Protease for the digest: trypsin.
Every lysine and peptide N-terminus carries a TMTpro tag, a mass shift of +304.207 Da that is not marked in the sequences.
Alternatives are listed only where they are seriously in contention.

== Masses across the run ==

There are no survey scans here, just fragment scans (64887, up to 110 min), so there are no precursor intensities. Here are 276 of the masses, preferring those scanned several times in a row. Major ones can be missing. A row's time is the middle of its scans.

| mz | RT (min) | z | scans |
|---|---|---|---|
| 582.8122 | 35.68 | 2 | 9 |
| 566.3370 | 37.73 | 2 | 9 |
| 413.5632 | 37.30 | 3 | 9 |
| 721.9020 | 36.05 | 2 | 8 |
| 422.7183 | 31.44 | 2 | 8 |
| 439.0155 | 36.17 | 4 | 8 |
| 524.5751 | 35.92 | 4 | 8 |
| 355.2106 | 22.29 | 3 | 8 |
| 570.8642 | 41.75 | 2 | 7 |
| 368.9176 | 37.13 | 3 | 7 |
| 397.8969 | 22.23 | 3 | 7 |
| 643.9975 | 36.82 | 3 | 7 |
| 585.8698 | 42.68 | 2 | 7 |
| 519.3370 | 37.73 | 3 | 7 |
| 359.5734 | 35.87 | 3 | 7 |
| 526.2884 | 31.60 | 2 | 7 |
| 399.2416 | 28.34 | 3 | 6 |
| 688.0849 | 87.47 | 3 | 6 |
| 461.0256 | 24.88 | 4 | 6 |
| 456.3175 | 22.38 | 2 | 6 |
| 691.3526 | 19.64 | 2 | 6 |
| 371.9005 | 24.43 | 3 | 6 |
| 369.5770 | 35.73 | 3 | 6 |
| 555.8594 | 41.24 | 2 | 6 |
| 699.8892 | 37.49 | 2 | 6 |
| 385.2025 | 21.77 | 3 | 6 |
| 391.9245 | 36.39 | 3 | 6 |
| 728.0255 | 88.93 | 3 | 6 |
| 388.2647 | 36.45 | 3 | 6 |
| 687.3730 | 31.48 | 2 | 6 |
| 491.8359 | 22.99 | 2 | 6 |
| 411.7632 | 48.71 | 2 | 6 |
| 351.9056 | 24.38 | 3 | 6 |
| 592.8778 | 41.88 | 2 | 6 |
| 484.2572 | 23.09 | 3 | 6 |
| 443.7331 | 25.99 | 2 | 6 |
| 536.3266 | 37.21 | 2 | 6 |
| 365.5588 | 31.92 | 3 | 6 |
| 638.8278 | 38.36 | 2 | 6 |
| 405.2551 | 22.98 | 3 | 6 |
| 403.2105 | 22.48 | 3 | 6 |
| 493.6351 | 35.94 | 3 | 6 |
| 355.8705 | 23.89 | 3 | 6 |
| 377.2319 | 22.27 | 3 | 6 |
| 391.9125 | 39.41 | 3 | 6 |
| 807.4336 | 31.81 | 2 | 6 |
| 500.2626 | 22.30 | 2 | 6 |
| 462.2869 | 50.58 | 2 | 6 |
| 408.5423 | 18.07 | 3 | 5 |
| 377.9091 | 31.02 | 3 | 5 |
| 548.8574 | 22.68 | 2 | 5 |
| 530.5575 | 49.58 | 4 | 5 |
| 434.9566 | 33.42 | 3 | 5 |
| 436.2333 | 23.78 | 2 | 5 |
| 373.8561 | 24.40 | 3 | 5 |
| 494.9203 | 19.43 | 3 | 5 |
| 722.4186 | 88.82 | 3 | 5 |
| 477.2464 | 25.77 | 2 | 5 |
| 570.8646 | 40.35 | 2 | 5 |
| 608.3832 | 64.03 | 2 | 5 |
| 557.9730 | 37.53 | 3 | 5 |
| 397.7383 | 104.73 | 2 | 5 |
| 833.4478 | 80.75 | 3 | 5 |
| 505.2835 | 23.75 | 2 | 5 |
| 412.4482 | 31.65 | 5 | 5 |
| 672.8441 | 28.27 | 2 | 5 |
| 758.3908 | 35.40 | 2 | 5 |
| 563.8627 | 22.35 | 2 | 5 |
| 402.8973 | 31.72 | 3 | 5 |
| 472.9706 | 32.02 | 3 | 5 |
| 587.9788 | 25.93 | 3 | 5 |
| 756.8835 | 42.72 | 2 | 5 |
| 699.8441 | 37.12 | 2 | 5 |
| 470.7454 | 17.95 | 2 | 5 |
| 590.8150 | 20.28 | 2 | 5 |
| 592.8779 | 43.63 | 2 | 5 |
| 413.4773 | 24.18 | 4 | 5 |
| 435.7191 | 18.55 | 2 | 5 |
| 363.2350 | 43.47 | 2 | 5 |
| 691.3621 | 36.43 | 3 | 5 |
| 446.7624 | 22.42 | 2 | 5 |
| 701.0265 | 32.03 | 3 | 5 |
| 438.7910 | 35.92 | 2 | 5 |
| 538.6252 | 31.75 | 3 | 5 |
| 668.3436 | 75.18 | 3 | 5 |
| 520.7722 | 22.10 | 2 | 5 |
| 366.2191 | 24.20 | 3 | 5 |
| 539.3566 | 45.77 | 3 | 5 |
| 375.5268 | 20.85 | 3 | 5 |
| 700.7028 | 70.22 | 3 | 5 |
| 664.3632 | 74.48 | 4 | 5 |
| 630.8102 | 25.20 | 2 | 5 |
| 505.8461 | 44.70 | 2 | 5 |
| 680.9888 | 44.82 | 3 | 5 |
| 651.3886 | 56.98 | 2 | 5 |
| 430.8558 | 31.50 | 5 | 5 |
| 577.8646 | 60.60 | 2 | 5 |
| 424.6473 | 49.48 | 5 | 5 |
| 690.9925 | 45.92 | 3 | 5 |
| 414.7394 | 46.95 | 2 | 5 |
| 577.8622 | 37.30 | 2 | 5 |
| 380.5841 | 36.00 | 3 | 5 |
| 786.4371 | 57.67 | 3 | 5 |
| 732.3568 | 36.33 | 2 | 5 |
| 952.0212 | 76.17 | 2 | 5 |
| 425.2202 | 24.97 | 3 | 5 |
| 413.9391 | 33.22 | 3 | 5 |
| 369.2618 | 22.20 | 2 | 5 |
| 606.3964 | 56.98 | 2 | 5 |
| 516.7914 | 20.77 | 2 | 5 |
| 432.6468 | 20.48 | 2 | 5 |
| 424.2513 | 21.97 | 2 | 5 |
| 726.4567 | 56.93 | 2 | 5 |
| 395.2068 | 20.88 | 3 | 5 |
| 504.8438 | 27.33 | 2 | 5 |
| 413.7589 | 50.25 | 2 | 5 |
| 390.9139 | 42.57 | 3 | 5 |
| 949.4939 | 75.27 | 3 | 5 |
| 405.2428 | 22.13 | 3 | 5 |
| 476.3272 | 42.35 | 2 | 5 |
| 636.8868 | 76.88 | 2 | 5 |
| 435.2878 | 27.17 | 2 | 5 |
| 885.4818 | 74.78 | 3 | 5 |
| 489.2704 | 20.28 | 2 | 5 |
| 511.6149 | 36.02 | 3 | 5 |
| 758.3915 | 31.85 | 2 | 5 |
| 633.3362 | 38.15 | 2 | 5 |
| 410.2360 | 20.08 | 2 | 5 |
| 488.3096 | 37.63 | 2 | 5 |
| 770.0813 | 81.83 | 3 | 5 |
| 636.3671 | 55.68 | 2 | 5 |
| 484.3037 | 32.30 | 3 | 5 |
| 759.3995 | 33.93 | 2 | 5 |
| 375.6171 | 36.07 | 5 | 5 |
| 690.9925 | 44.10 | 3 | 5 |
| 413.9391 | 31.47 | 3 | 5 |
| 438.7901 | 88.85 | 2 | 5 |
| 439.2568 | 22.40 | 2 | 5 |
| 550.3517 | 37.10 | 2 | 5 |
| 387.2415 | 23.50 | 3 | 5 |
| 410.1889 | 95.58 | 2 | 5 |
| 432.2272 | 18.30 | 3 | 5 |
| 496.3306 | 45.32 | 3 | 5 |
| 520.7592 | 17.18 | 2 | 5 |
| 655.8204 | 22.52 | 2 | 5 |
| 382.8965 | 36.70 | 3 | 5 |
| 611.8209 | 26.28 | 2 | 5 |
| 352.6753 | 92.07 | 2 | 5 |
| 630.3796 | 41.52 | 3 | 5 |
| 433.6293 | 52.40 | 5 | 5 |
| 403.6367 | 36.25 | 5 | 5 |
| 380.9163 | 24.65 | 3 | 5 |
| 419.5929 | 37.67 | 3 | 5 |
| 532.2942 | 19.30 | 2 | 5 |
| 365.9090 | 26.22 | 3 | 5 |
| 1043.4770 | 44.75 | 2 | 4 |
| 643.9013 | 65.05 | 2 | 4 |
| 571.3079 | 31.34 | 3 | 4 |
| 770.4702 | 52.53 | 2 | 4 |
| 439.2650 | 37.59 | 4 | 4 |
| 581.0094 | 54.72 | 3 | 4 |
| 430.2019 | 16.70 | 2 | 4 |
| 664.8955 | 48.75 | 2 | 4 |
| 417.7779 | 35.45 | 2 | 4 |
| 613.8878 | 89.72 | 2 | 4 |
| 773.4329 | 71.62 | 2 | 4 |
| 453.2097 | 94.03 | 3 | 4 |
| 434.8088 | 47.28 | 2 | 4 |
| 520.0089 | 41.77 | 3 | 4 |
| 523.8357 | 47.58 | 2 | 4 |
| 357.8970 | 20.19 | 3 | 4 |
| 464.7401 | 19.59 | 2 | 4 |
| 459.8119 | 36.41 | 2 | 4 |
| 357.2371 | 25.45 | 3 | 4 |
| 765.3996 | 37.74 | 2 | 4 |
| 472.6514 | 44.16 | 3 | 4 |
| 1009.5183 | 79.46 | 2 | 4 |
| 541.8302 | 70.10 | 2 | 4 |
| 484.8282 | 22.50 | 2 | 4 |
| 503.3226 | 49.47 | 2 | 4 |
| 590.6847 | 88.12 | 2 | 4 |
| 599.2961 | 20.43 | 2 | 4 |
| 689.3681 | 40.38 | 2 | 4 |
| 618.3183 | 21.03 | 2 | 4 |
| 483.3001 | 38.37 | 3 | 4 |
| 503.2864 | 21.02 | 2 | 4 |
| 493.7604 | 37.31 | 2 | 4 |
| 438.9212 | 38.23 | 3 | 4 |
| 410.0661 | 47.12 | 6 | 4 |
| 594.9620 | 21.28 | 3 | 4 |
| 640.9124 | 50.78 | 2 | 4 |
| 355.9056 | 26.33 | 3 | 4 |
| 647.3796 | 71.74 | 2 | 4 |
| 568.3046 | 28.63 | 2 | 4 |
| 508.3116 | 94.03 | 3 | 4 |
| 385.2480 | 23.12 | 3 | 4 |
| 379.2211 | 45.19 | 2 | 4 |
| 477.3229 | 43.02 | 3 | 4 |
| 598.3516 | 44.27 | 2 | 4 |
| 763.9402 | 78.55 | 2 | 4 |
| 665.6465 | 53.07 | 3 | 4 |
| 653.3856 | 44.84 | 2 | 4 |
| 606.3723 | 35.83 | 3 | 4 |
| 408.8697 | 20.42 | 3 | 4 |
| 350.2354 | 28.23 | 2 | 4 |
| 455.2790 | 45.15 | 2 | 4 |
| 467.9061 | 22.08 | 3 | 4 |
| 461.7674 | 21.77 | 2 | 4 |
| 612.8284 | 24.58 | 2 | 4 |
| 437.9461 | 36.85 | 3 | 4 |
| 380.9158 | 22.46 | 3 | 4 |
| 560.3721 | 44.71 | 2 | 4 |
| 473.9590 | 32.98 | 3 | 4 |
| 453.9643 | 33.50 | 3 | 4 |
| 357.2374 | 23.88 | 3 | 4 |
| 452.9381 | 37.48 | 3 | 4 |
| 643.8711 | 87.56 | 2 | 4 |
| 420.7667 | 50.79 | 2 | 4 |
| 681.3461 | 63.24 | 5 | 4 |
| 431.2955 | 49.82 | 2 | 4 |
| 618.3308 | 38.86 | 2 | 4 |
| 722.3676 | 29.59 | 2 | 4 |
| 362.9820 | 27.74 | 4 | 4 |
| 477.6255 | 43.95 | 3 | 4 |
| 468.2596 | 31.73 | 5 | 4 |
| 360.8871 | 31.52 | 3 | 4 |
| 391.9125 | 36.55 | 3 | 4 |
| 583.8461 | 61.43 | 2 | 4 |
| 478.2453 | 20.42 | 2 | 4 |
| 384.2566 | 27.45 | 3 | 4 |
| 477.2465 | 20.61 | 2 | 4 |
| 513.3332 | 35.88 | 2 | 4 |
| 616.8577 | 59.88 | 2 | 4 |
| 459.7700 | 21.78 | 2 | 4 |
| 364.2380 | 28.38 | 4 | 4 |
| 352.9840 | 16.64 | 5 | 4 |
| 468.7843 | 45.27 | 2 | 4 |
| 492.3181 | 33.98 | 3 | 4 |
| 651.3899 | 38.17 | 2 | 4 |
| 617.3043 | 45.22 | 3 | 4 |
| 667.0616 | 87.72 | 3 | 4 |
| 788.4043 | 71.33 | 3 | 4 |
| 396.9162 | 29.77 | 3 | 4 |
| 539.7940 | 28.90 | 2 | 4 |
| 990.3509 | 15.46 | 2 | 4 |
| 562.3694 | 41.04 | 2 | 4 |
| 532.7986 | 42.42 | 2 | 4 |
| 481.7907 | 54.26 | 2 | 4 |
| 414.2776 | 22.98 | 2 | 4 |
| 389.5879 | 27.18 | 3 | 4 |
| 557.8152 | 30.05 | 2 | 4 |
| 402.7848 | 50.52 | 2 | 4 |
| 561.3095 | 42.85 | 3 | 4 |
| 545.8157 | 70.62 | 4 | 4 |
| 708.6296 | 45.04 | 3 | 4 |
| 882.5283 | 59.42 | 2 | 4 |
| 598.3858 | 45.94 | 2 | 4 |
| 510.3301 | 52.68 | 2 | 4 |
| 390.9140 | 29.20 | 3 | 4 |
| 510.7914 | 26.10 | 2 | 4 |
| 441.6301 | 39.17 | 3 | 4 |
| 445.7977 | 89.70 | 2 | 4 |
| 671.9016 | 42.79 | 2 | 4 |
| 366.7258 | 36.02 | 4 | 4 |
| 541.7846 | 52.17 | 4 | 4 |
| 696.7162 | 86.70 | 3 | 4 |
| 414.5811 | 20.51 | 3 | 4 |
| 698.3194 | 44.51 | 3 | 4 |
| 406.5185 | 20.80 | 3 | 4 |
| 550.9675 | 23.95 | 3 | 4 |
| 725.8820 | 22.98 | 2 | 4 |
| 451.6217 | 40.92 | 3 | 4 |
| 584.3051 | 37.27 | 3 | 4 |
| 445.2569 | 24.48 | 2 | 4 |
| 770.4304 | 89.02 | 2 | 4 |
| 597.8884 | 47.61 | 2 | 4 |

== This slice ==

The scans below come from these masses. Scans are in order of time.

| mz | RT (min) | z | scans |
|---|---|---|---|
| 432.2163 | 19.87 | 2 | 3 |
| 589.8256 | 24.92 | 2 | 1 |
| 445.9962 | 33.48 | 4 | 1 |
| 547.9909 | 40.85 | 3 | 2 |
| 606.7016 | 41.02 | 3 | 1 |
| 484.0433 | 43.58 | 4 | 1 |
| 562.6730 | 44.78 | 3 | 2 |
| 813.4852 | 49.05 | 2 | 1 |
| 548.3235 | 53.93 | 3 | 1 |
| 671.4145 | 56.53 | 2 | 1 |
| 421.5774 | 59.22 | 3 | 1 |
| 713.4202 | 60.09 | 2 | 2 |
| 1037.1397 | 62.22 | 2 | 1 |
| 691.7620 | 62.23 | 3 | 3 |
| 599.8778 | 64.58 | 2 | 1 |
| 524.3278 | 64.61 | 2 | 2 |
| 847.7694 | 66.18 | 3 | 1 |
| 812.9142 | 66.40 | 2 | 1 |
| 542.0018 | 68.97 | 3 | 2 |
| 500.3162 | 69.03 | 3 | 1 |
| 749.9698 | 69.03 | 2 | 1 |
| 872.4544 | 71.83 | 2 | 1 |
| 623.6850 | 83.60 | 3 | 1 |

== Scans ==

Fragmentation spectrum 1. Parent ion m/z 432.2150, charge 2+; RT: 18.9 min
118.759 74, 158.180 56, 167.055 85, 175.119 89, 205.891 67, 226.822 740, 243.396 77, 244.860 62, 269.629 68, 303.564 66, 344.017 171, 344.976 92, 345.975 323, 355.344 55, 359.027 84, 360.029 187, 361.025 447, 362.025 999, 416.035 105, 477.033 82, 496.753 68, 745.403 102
Ranking: no reliable match

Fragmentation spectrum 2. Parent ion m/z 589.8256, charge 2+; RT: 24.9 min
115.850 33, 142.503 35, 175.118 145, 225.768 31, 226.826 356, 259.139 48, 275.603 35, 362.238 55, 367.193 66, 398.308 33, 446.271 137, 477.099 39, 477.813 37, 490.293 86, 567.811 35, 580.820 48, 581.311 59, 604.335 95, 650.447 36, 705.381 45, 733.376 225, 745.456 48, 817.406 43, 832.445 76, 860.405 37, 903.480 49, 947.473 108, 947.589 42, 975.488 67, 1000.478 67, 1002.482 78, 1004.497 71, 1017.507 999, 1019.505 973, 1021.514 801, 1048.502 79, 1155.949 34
Ranking:
  GQNEVATR, probability 99%
Assigned peaks: b4 = 733.38 | y1 = 175.12 | y4 = 446.27 | b3 = 604.34 | b2 = 490.29 | b5 = 832.45 | precursor-NH3++ = 581.31 | b1 = 362.24 | b6 = 903.48 | precursor-H2O++ = 580.82 | y2-NH3 = 259.14 | a4 = 705.38 | y7 = 817.41

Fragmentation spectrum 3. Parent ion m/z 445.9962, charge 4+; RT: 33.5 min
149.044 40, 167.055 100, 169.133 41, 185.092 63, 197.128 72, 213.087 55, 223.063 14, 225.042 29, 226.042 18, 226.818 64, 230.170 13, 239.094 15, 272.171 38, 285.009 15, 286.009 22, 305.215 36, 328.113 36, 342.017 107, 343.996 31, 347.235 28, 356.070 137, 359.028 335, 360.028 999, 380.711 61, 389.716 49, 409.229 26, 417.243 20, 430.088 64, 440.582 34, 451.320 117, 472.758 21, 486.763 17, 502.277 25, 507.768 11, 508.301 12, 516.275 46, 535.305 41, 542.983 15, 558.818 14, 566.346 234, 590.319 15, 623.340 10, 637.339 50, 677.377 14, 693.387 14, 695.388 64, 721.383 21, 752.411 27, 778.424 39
Ranking:
  REEPQSIEVHPR, probability 90%
Assigned peaks: y5 = 637.34 | b6++ = 516.28 | y2 = 272.17 | intact tag = 305.22 | y3 = 409.23 | b5++ = 472.76 | y4 = 508.30

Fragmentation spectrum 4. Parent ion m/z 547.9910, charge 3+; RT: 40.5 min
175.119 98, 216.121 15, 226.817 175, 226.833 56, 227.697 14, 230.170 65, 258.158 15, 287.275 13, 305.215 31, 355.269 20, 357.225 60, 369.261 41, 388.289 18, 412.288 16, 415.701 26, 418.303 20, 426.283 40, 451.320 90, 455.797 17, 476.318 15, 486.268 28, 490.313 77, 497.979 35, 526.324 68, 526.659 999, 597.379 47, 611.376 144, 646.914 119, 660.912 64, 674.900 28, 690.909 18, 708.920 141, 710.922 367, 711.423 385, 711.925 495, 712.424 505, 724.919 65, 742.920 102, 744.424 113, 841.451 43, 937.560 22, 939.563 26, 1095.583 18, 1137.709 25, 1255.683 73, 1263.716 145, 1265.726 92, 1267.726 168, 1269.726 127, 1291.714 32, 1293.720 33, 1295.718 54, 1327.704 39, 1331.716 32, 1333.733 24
Ranking:
  KNQLEVM(+15.99)R, probability 90%
Assigned peaks: precursor-CH4SO+++ = 526.66 | b5++ = 611.38 | y1 = 175.12 | b3++ = 490.31 | b6++ = 660.91 | y3-CH4SO = 357.23 | y7-CH4SO = 841.45 | b1++ = 369.26 | b2++ = 426.28 | intact tag = 305.22 | y4-CH4SO = 486.27 | y2-CH4SO = 258.16

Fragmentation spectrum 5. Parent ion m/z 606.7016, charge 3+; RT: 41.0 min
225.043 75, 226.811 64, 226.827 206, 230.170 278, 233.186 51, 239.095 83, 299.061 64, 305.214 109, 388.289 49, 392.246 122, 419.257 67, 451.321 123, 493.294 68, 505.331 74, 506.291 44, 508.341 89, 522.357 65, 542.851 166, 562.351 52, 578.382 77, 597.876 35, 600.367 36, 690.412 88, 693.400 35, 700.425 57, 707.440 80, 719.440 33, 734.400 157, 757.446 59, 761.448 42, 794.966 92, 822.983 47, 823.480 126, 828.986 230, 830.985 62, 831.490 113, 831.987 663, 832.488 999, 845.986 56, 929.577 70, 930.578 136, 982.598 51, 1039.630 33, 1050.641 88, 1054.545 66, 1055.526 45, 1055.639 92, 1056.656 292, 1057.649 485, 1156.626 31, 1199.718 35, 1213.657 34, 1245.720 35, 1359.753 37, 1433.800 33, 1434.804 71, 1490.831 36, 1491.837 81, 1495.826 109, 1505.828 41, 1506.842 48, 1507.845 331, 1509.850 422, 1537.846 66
Ranking:
  NSLDSGKGK, probability 90%
Assigned peaks: y5++ = 542.85 | b4 = 734.40 | y1 = 451.32 | intact tag = 305.21 | y2 = 508.34 | b1 = 419.26 | y8++ = 700.43 | b2 = 506.29 | y6++ = 600.37 | y6 = 1199.72

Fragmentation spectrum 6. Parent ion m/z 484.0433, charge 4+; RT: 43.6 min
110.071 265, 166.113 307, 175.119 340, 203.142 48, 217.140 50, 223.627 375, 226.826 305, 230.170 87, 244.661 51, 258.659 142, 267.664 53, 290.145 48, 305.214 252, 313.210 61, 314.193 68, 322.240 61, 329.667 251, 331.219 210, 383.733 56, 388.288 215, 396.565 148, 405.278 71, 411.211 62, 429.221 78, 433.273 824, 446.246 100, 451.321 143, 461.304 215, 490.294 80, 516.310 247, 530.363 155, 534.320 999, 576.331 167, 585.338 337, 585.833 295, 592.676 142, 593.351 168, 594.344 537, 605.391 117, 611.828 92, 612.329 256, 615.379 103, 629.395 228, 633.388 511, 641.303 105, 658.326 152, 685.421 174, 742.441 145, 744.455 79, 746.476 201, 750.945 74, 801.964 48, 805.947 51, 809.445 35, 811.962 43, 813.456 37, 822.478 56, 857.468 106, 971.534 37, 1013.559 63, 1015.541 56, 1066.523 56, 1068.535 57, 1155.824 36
Ranking:
  QTVLPKPDDRR, probability 99%
Assigned peaks: b2 = 534.32 | b1 = 433.27 | y7++ = 594.34 | b3 = 633.39 | y3++ = 223.63 | y1 = 175.12 | y7-H2O++ = 585.34 | y2++ = 166.11 | y7-NH3++ = 585.83 | intact tag = 305.21 | y5++ = 329.67 | b2-H2O = 516.31 | y2 = 331.22 | b4 = 746.48 | internal PK = 530.36 | y5 = 658.33 | y7+++ = 396.57 | internal PKPD = 742.44 | a3 = 605.39 | internal PKPDD = 857.47 | y5-NH3 = 641.30 | b3-H2O = 615.38 | y3 = 446.25 | b8++ = 744.46 | y3-NH3 = 429.22 | y10++ = 750.95 | a1 = 405.28 | y2-NH3 = 314.19 | y2-H2O = 313.21 | b9++ = 801.96

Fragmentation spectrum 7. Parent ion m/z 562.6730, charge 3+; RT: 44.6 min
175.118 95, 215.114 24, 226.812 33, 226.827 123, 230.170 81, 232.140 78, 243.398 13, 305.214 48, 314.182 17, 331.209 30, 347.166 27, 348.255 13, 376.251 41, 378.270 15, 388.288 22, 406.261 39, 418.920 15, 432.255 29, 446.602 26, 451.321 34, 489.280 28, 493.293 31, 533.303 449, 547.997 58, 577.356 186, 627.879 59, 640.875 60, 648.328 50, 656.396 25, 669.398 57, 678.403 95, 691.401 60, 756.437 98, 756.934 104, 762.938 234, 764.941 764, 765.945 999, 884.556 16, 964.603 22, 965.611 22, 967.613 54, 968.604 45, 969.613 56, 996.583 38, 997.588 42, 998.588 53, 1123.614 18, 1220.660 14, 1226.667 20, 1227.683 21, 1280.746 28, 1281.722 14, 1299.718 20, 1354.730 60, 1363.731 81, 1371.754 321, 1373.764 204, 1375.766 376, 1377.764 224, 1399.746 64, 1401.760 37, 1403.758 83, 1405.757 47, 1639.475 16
Ranking:
  TSLKDTTVGR, probability 99%
Assigned peaks: y5 = 533.30 | b5++ = 577.36 | y1 = 175.12 | b7++ = 678.40 | y2 = 232.14 | y9++ = 640.88 | b6++ = 627.88 | b7-H2O++ = 669.40 | y6 = 648.33 | intact tag = 305.21 | b1 = 406.26 | b2 = 493.29 | y3 = 331.21 | y4 = 432.26 | y9 = 1280.75 | y2-NH3 = 215.11 | y3-NH3 = 314.18 | a1 = 378.27

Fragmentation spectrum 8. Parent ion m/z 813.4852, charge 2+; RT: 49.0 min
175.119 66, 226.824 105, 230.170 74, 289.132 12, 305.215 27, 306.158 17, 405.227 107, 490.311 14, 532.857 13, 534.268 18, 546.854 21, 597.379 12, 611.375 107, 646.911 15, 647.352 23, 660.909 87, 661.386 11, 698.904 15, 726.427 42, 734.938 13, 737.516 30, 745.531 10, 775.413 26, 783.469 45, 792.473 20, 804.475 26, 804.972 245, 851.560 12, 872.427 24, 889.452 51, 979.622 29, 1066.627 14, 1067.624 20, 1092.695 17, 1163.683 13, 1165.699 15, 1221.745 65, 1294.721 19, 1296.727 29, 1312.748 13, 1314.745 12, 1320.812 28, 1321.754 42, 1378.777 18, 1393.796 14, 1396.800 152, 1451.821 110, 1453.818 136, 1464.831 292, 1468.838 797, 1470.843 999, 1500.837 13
Compared with scan 4, the neutral mass is about 16.00 Da lighter. The peaks in common include scan 4's b5++, b6++ and y1.
Ranking:
  KNQLEVMR, probability 99%
Assigned peaks: precursor-NH3++ = 804.97 | y3 = 405.23 | b5++ = 611.38 | b6++ = 660.91 | y1 = 175.12 | b5 = 1221.75 | y7 = 889.45 | b7++ = 726.43 | b1 = 737.52 | b3 = 979.62 | b6 = 1320.81 | intact tag = 305.22 | y6 = 775.41 | precursor-H2O++ = 804.48 | y7-NH3 = 872.43 | y5 = 647.35 | b4++ = 546.85 | y4 = 534.27 | y2 = 306.16 | b4 = 1092.70 | y2-NH3 = 289.13 | b2 = 851.56

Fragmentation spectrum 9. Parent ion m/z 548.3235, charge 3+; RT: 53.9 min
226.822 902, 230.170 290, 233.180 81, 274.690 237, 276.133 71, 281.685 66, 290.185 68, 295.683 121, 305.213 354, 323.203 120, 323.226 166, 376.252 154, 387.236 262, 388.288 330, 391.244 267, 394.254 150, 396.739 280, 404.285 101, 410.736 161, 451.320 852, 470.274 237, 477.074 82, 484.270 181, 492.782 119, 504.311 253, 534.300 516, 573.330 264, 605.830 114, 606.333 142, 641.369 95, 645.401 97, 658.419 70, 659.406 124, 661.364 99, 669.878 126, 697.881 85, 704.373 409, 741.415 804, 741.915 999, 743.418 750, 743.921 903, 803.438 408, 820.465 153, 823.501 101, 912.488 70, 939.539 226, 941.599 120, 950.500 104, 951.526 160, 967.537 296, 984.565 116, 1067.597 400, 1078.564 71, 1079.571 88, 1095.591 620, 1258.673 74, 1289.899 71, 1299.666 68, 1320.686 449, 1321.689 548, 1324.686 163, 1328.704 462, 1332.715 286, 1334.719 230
Ranking:
  REMVFQPK, probability 99%
Assigned peaks: y1 = 451.32 | b6 = 1095.59 | b3-NH3 = 704.37 | b4-NH3 = 803.44 | a6 = 1067.60 | intact tag = 305.21 | b5 = 967.54 | b2-NH3 = 573.33 | y2++ = 274.69 | a5 = 939.54 | b5++ = 484.27 | b4++ = 410.74 | b4 = 820.47 | y3-NH3 = 659.41 | b2++ = 295.68 | b5-NH3 = 950.50 | y4 = 823.50 | b6-NH3 iso1 = 1079.57 | b6-NH3 = 1078.56 | y3-H2O = 658.42

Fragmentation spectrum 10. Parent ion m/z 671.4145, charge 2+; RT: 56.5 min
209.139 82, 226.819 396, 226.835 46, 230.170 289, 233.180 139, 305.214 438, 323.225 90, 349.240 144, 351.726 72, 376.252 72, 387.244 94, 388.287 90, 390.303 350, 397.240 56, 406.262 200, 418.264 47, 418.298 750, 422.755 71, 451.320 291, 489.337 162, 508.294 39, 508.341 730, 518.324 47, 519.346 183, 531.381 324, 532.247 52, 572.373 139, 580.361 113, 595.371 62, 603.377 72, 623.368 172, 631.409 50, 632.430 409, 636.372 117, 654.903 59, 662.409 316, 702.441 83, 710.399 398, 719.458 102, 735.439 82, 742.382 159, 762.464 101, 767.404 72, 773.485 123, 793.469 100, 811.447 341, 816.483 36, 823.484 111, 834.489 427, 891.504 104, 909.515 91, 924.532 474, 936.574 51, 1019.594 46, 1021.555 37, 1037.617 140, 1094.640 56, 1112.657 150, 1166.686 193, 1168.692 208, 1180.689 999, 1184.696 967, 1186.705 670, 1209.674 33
Ranking:
  ILTSDGK, probability 98%
Assigned peaks: b1 = 418.30 | y2 = 508.34 | y6 = 924.53 | intact tag = 305.21 | b5 = 834.49 | b3 = 632.43 | y4 = 710.40 | a1 = 390.30 | y5 = 811.45 | b2 = 531.38 | precursor-H2O++ = 662.41 | y1 = 451.32 | y3 = 623.37 | b6 = 891.50 | b4 = 719.46 | b5-H2O = 816.48
Probably mixed in: IQGVAVSSTAPTSGK [z=3] - y3 = 595.37 | b3 = 603.38 | b4 = 702.44 | b5 = 773.49 | y5 = 793.47

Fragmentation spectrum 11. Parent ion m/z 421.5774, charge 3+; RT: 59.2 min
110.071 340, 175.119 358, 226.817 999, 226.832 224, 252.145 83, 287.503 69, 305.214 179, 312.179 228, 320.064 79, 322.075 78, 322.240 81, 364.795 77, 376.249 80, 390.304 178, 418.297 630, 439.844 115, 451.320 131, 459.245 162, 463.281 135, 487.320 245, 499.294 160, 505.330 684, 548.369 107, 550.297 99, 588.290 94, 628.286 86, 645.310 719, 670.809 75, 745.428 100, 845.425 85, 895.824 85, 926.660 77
Ranking:
  ISLGEFHR, probability 99%
Assigned peaks: y5 = 645.31 | b2 = 505.33 | b1 = 418.30 | y1 = 175.12 | imm H = 110.07 | b2-H2O = 487.32 | y2 = 312.18 | intact tag = 305.21 | a1 = 390.30 | y3 = 459.25 | y4 = 588.29 | y5-NH3 = 628.29 | y7 = 845.43

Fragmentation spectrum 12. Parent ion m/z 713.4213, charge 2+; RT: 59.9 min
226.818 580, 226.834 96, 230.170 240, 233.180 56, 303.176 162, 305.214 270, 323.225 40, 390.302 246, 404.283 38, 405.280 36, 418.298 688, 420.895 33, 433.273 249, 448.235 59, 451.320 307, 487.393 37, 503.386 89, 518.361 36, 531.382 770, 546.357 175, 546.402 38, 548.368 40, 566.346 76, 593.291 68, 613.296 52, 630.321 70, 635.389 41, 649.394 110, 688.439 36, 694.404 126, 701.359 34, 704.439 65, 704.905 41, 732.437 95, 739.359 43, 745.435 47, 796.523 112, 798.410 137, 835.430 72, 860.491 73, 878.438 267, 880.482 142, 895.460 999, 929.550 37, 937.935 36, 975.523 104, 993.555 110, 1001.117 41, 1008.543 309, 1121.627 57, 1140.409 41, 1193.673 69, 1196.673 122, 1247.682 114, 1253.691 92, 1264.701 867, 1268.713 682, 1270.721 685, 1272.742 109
Ranking:
  LLPPAPTEQR, probability 85%
  anything else, probability 15%
Assigned peaks: y8 = 895.46 | b2 = 531.38 | b1 = 418.30 | y9 = 1008.54 | intact tag = 305.21 | y8-NH3 = 878.44 | a1 = 390.30 | y2 = 303.18 | y7 = 798.41 | b5 = 796.52 | a2 = 503.39 | y5 = 630.32 | internal PPAPTE = 593.29 | y8++ = 448.24 | y5-NH3 = 613.30 | precursor-NH3++ = 704.91 | y6 = 701.36

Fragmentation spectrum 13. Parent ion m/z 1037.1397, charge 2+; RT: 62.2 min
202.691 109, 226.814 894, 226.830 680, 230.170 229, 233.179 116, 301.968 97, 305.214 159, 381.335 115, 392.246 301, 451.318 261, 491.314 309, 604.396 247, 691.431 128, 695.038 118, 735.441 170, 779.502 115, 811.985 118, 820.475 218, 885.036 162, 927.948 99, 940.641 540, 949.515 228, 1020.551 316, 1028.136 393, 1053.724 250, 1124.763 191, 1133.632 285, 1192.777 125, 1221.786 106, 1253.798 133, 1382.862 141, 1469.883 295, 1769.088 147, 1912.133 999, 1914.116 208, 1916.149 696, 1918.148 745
Ranking:
  SVLSEEALGKK, probability 99%
Assigned peaks: y3 = 940.64 | precursor-H2O++ = 1028.14 | b7 = 1020.55 | b2 = 491.31 | b1 = 392.25 | y8 = 1469.88 | b8 = 1133.63 | y1 = 451.32 | y4 = 1053.72 | b3 = 604.40 | b6 = 949.52 | b5 = 820.48 | y5 = 1124.76 | y8++ = 735.44 | intact tag = 305.21 | y7 = 1382.86 | y6 = 1253.80 | b4 = 691.43 | b10++ = 811.99

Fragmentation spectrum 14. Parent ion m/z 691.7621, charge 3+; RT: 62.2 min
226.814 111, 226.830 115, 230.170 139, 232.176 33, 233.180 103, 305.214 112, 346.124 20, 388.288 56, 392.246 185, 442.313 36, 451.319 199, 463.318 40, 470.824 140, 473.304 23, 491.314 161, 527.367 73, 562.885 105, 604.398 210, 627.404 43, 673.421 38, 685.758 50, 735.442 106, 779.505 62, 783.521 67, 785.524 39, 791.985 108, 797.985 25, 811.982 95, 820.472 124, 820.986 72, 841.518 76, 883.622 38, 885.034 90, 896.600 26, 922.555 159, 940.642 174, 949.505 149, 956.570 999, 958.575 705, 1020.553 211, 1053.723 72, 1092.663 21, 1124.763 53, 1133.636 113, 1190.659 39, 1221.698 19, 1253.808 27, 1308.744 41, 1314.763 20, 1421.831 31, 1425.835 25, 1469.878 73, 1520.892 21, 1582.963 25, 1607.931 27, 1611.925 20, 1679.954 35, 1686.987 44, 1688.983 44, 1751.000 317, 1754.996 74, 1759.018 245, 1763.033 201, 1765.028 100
The same neutral mass as scan 13, at another charge and at about the same time. The peaks in common include scan 13's b10++, y1, y3, y4, y5, y6, y8 and y8++.
Ranking:
  SVLSEEALGKK, probability 99%
Assigned peaks: b7 = 1020.55 | b3 = 604.40 | y1 = 451.32 | b1 = 392.25 | y3 = 940.64 | b2 = 491.31 | y3++ = 470.82 | b5 = 820.47 | b8 = 1133.64 | intact tag = 305.21 | y9++ = 791.99 | y8++ = 735.44 | y5++ = 562.89 | b10++ = 811.98 | y10++ = 841.52 | y8 = 1469.88 | y4++ = 527.37 | y4 = 1053.72 | y5 = 1124.76 | precursor-H2O+++ = 685.76 | y6++ = 627.40 | a2 = 463.32 | b9 = 1190.66 | y2 = 883.62 | b4-H2O = 673.42 | y2++ = 442.31 | y6 = 1253.81 | y9 = 1582.96 | b2-H2O = 473.30 | internal SEE = 346.12

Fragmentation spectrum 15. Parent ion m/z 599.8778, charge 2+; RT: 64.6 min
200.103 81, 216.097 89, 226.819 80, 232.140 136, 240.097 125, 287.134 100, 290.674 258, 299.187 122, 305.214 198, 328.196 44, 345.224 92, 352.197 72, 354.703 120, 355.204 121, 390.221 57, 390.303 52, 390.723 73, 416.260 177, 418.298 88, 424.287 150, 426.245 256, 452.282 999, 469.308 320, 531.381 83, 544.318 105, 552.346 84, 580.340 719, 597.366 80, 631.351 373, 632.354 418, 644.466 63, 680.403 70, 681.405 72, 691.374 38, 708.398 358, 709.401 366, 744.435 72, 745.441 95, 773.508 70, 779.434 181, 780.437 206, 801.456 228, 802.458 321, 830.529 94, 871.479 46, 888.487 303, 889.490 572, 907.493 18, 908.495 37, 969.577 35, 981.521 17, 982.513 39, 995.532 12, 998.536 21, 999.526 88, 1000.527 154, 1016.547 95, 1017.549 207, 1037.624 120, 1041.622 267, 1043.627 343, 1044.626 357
Ranking:
  ILIEGPPR, probability 90%
Assigned peaks: y4 = 426.25 | intact tag = 305.21 | b5 = 830.53 | b1 = 418.30 | b2 = 531.38 | y3-NH3 = 352.20 | b4 = 773.51 | b3 = 644.47 | a1 = 390.30
Probably mixed in: FQQAQSGLSQALGR [z=3] - y2 = 232.14 | y3 = 345.22 | y4 = 416.26 | y5 = 544.32 | b2 = 580.34 | y6 = 631.35 | b3 = 708.40 | y7 = 744.44 | b4 = 779.43 | y8 = 801.46 | y9 = 888.49 | b5 = 907.49 | y10 = 1016.55

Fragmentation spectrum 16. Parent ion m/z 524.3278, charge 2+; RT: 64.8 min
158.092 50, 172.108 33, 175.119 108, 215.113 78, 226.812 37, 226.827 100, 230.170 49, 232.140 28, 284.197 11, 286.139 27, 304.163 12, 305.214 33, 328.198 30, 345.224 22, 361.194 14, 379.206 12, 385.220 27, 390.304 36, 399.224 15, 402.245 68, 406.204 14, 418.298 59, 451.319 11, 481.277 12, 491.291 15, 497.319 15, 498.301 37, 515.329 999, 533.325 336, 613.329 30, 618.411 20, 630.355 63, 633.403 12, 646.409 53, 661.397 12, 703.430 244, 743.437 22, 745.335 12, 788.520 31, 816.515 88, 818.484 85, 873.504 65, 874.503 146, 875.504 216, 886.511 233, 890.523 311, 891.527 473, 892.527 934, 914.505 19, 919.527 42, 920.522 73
Ranking:
  IDLGLGR, probability 85%
  IDIGIGR, probability 5%
  IDLGIGR, probability 5%
These differ only by I and L, which have the same mass.
Assigned peaks under the best match: y5 = 515.33 | b2 = 533.33 | b4 = 703.43 | y1 = 175.12 | b5 = 816.52 | y2-NH3 = 215.11 | y4 = 402.25 | y6 = 630.36 | b1 = 418.30 | b3 = 646.41 | y1-NH3 = 158.09 | y5-NH3 = 498.30 | a1 = 390.30 | intact tag = 305.21 | a5 = 788.52 | y6-NH3 = 613.33 | y3-NH3 = 328.20 | y2 = 232.14 | internal DLG = 286.14 | y4-NH3 = 385.22 | y3 = 345.22 | a3 = 618.41 | internal DLGL = 399.22 | internal LGL = 284.20

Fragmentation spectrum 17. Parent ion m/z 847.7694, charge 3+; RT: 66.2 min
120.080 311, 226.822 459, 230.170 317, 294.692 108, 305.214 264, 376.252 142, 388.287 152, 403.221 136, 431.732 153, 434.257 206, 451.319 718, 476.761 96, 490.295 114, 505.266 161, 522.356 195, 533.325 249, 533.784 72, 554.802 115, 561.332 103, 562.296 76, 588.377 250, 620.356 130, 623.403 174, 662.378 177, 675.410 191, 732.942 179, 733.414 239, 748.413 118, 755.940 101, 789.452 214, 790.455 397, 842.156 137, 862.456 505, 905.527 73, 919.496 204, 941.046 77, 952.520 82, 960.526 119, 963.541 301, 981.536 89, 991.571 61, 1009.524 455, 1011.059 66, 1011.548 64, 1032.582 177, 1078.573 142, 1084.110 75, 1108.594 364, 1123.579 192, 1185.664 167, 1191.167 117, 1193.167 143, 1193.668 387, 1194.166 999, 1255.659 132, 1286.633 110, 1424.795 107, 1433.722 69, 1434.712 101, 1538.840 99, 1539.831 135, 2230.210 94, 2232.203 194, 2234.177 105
Ranking:
  EVSQGGFVFYGNYNSHK, probability 99%
Assigned peaks: y1 = 451.32 | b6 = 862.46 | b7 = 1009.52 | b8 = 1108.59 | imm F = 120.08 | intact tag = 305.21 | y2 = 588.38 | b2 = 533.33 | y4 = 789.45 | b1 = 434.26 | y7 = 1123.58 | y3 = 675.41 | b9 = 1255.66 | b3 = 620.36 | b4 = 748.41 | y8 = 1286.63 | y2++ = 294.69 | y5++ = 476.76 | a7 = 981.54 | y5 = 952.52 | y7++ = 562.30 | y6++ = 533.78 | y9 = 1433.72

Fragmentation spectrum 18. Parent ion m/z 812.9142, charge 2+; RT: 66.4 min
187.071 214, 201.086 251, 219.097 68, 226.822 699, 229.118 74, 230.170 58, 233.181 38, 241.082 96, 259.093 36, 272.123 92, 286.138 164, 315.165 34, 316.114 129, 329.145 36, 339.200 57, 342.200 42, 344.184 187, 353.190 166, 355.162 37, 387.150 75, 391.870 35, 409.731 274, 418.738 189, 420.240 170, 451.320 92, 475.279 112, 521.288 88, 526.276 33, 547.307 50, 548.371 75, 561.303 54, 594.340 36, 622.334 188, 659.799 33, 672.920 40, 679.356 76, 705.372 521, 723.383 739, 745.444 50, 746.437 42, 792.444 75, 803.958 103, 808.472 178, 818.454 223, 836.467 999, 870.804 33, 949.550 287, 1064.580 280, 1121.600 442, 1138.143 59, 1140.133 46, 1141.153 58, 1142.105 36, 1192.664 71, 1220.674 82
Ranking:
  DTTTIIDGVGEEA, probability 99%
Assigned peaks: b5 = 836.47 | b4 = 723.38 | b4-H2O = 705.37 | b8 = 1121.60 | b6 = 949.55 | b7 = 1064.58 | y2-H2O = 201.09 | b5-H2O = 818.45 | internal GE = 187.07 | b3 = 622.33 | a5 = 808.47 | b1 = 420.24 | internal IDG = 286.14 | internal GEE = 316.11 | internal EE-H2O = 241.08 | internal DGV = 272.12 | b2 = 521.29 | b9 = 1220.67 | y4-H2O = 387.15 | internal ID = 229.12 | a9 = 1192.66 | y2 = 219.10 | internal IID = 342.20 | internal EE = 259.09 | internal DGVG = 329.15 | a3 = 594.34

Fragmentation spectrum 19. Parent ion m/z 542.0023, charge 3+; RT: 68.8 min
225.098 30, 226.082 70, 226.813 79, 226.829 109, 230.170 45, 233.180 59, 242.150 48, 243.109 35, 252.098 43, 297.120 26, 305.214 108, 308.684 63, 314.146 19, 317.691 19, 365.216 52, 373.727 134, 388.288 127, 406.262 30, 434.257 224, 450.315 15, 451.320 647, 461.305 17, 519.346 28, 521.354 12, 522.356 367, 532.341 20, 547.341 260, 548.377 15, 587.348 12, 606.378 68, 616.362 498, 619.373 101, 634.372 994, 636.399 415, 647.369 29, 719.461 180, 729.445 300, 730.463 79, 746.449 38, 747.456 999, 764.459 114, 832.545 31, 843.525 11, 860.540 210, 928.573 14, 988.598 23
Ranking:
  ELSLIQNAK, probability 99%
Assigned peaks: b4 = 747.46 | b3 = 634.37 | y1 = 451.32 | b3-H2O = 616.36 | y3 = 636.40 | y2 = 522.36 | b4-H2O = 729.45 | b2 = 547.34 | b1 = 434.26 | b5 = 860.54 | a4 = 719.46 | y4 = 764.46 | intact tag = 305.21 | y3-NH3 = 619.37 | a3 = 606.38 | internal IQ = 242.15 | y4-H2O = 746.45 | internal QN = 243.11 | a5 = 832.55 | a1 = 406.26 | a2 = 519.35 | b6 = 988.60 | internal QNA = 314.15

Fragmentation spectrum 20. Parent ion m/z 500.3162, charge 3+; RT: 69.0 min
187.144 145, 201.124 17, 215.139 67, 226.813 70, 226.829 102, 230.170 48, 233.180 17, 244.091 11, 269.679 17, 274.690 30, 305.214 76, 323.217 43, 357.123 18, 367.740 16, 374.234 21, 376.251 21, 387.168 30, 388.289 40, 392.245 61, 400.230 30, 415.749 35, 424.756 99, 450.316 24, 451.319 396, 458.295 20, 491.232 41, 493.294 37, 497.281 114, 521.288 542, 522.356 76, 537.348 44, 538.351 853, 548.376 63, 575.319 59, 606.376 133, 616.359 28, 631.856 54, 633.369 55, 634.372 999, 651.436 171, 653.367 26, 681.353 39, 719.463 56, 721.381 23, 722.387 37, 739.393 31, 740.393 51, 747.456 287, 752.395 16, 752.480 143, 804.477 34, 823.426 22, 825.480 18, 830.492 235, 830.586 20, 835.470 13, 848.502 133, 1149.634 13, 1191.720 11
Ranking:
  SELITLSK, probability 99%
Assigned peaks: b3 = 634.37 | y2 = 538.35 | b2 = 521.29 | y1 = 451.32 | b4 = 747.46 | b5-H2O = 830.49 | y3 = 651.44 | internal IT-CO = 187.14 | y4 = 752.48 | a3 = 606.38 | b5 = 848.50 | intact tag = 305.21 | internal IT = 215.14 | b1 = 392.25 | a4 = 719.46 | a2 = 493.29 | b3-H2O = 616.36 | y2++ = 269.68 | internal LS = 201.12 | y4-H2O++ = 367.74

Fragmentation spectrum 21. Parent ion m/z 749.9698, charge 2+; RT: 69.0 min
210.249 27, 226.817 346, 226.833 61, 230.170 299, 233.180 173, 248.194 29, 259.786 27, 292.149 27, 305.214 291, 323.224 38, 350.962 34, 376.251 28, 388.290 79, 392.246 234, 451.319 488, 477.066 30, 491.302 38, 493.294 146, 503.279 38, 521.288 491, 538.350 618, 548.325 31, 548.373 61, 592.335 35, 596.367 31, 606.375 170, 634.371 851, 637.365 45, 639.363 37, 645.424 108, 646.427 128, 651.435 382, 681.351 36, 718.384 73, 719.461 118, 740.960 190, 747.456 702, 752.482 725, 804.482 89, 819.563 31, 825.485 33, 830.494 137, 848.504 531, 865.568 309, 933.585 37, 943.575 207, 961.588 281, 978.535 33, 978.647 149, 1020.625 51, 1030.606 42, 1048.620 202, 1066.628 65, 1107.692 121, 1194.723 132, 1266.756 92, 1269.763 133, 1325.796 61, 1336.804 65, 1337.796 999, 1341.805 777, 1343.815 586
The same neutral mass as scan 20, at another charge and at about the same time. Shared peaks include that scan's b2, b3, b4, b5, y1, y2, y3 and y4.
Ranking:
  SELITLSK, probability 99%
Assigned peaks: b3 = 634.37 | y4 = 752.48 | b4 = 747.46 | y2 = 538.35 | b5 = 848.50 | b2 = 521.29 | y1 = 451.32 | y3 = 651.44 | y5 = 865.57 | intact tag = 305.21 | b6 = 961.59 | b1 = 392.25 | b6-H2O = 943.58 | b7 = 1048.62 | precursor-H2O++ = 740.96 | a3 = 606.38 | y6 = 978.65 | a2 = 493.29 | b5-H2O = 830.49 | y7 = 1107.69 | a4 = 719.46 | a7 = 1020.63 | b7-H2O = 1030.61 | b2-H2O = 503.28

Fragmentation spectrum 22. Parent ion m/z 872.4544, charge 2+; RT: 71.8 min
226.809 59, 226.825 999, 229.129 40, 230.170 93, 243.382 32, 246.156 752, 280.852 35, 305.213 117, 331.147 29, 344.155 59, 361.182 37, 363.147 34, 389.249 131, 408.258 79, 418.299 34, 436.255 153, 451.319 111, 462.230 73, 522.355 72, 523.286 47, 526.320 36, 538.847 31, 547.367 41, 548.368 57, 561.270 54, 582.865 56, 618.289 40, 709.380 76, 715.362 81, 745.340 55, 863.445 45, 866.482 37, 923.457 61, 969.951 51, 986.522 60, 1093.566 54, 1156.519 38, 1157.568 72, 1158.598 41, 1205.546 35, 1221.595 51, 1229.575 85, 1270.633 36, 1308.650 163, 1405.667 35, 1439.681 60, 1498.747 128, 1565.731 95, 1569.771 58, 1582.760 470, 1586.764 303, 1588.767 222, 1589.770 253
Ranking:
  MSGAGNTFSLIDAR, probability 99%
Assigned peaks: y2 = 246.16 | y13 = 1308.65 | b1 = 436.26 | b12 = 1498.75 | intact tag = 305.21 | a1 = 408.26 | b9 = 1157.57 | b7 = 923.46 | y3-NH3 = 344.16 | b13 = 1569.77 | y10 = 1093.57 | b2 = 523.29 | precursor-H2O++ = 863.45 | y2-NH3 = 229.13 | y3 = 361.18 | b10 = 1270.63

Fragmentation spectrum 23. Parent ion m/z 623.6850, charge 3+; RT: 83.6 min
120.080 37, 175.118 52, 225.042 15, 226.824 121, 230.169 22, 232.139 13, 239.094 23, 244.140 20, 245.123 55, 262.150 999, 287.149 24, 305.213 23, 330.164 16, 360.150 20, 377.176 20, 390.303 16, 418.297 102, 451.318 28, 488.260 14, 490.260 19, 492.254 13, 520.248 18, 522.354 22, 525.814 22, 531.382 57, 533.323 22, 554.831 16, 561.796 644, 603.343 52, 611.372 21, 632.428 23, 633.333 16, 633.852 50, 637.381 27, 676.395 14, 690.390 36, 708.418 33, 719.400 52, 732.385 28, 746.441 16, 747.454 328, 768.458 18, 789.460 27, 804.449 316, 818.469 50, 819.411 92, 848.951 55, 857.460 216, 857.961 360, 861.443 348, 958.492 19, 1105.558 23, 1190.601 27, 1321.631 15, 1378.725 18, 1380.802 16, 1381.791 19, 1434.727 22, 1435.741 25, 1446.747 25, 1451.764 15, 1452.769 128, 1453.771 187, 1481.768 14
Ranking:
  LLTDFRSELLDSR, probability 99%
Assigned peaks: y2 = 262.15 | y9++ = 561.80 | b4 = 747.45 | b11++ = 804.45 | b1 = 418.30 | y7 = 819.41 | b2 = 531.38 | y2-NH3 = 245.12 | y5 = 603.34 | y1 = 175.12 | b8++ = 633.85 | imm F = 120.08 | b9++ = 690.39 | y6 = 732.39 | y12-NH3 iso1 = 1435.74 | b3 = 632.43 | y9-NH3 = 1105.56 | intact tag = 305.21 | b6++ = 525.81 | y12-NH3 = 1434.73 | y2-H2O = 244.14 | y3-NH3 = 360.15 | y3 = 377.18 | y8-NH3 = 958.49 | y4 = 490.26 | internal TDFR = 520.25 | internal LTD = 330.16 | a1 = 390.30 | y11-NH3 = 1321.63 | y8++ = 488.26

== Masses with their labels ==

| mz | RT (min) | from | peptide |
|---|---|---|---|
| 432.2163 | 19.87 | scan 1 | unknown |
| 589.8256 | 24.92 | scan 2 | GQNEVATR |
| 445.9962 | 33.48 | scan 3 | REEPQSIEVHPR |
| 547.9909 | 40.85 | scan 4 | KNQLEVM(+15.99)R |
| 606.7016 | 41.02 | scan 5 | NSLDSGKGK |
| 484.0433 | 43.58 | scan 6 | QTVLPKPDDRR |
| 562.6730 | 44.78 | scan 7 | TSLKDTTVGR |
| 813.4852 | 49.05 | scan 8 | KNQLEVMR |
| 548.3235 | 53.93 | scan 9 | REMVFQPK |
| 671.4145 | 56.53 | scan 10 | ILTSDGK |
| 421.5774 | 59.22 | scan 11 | ISLGEFHR |
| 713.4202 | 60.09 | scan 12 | LLPPAPTEQR |
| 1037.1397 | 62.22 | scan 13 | SVLSEEALGKK |
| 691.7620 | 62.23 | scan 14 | SVLSEEALGKK |
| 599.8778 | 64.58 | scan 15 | ILIEGPPR |
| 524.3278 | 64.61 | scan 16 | IDLGLGR |
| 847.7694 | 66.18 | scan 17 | EVSQGGFVFYGNYNSHK |
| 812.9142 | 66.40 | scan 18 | DTTTIIDGVGEEA |
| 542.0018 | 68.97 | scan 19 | ELSLIQNAK |
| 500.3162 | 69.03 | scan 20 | SELITLSK |
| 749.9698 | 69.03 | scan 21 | SELITLSK |
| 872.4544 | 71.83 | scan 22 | MSGAGNTFSLIDAR |
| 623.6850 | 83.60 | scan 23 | LLTDFRSELLDSR |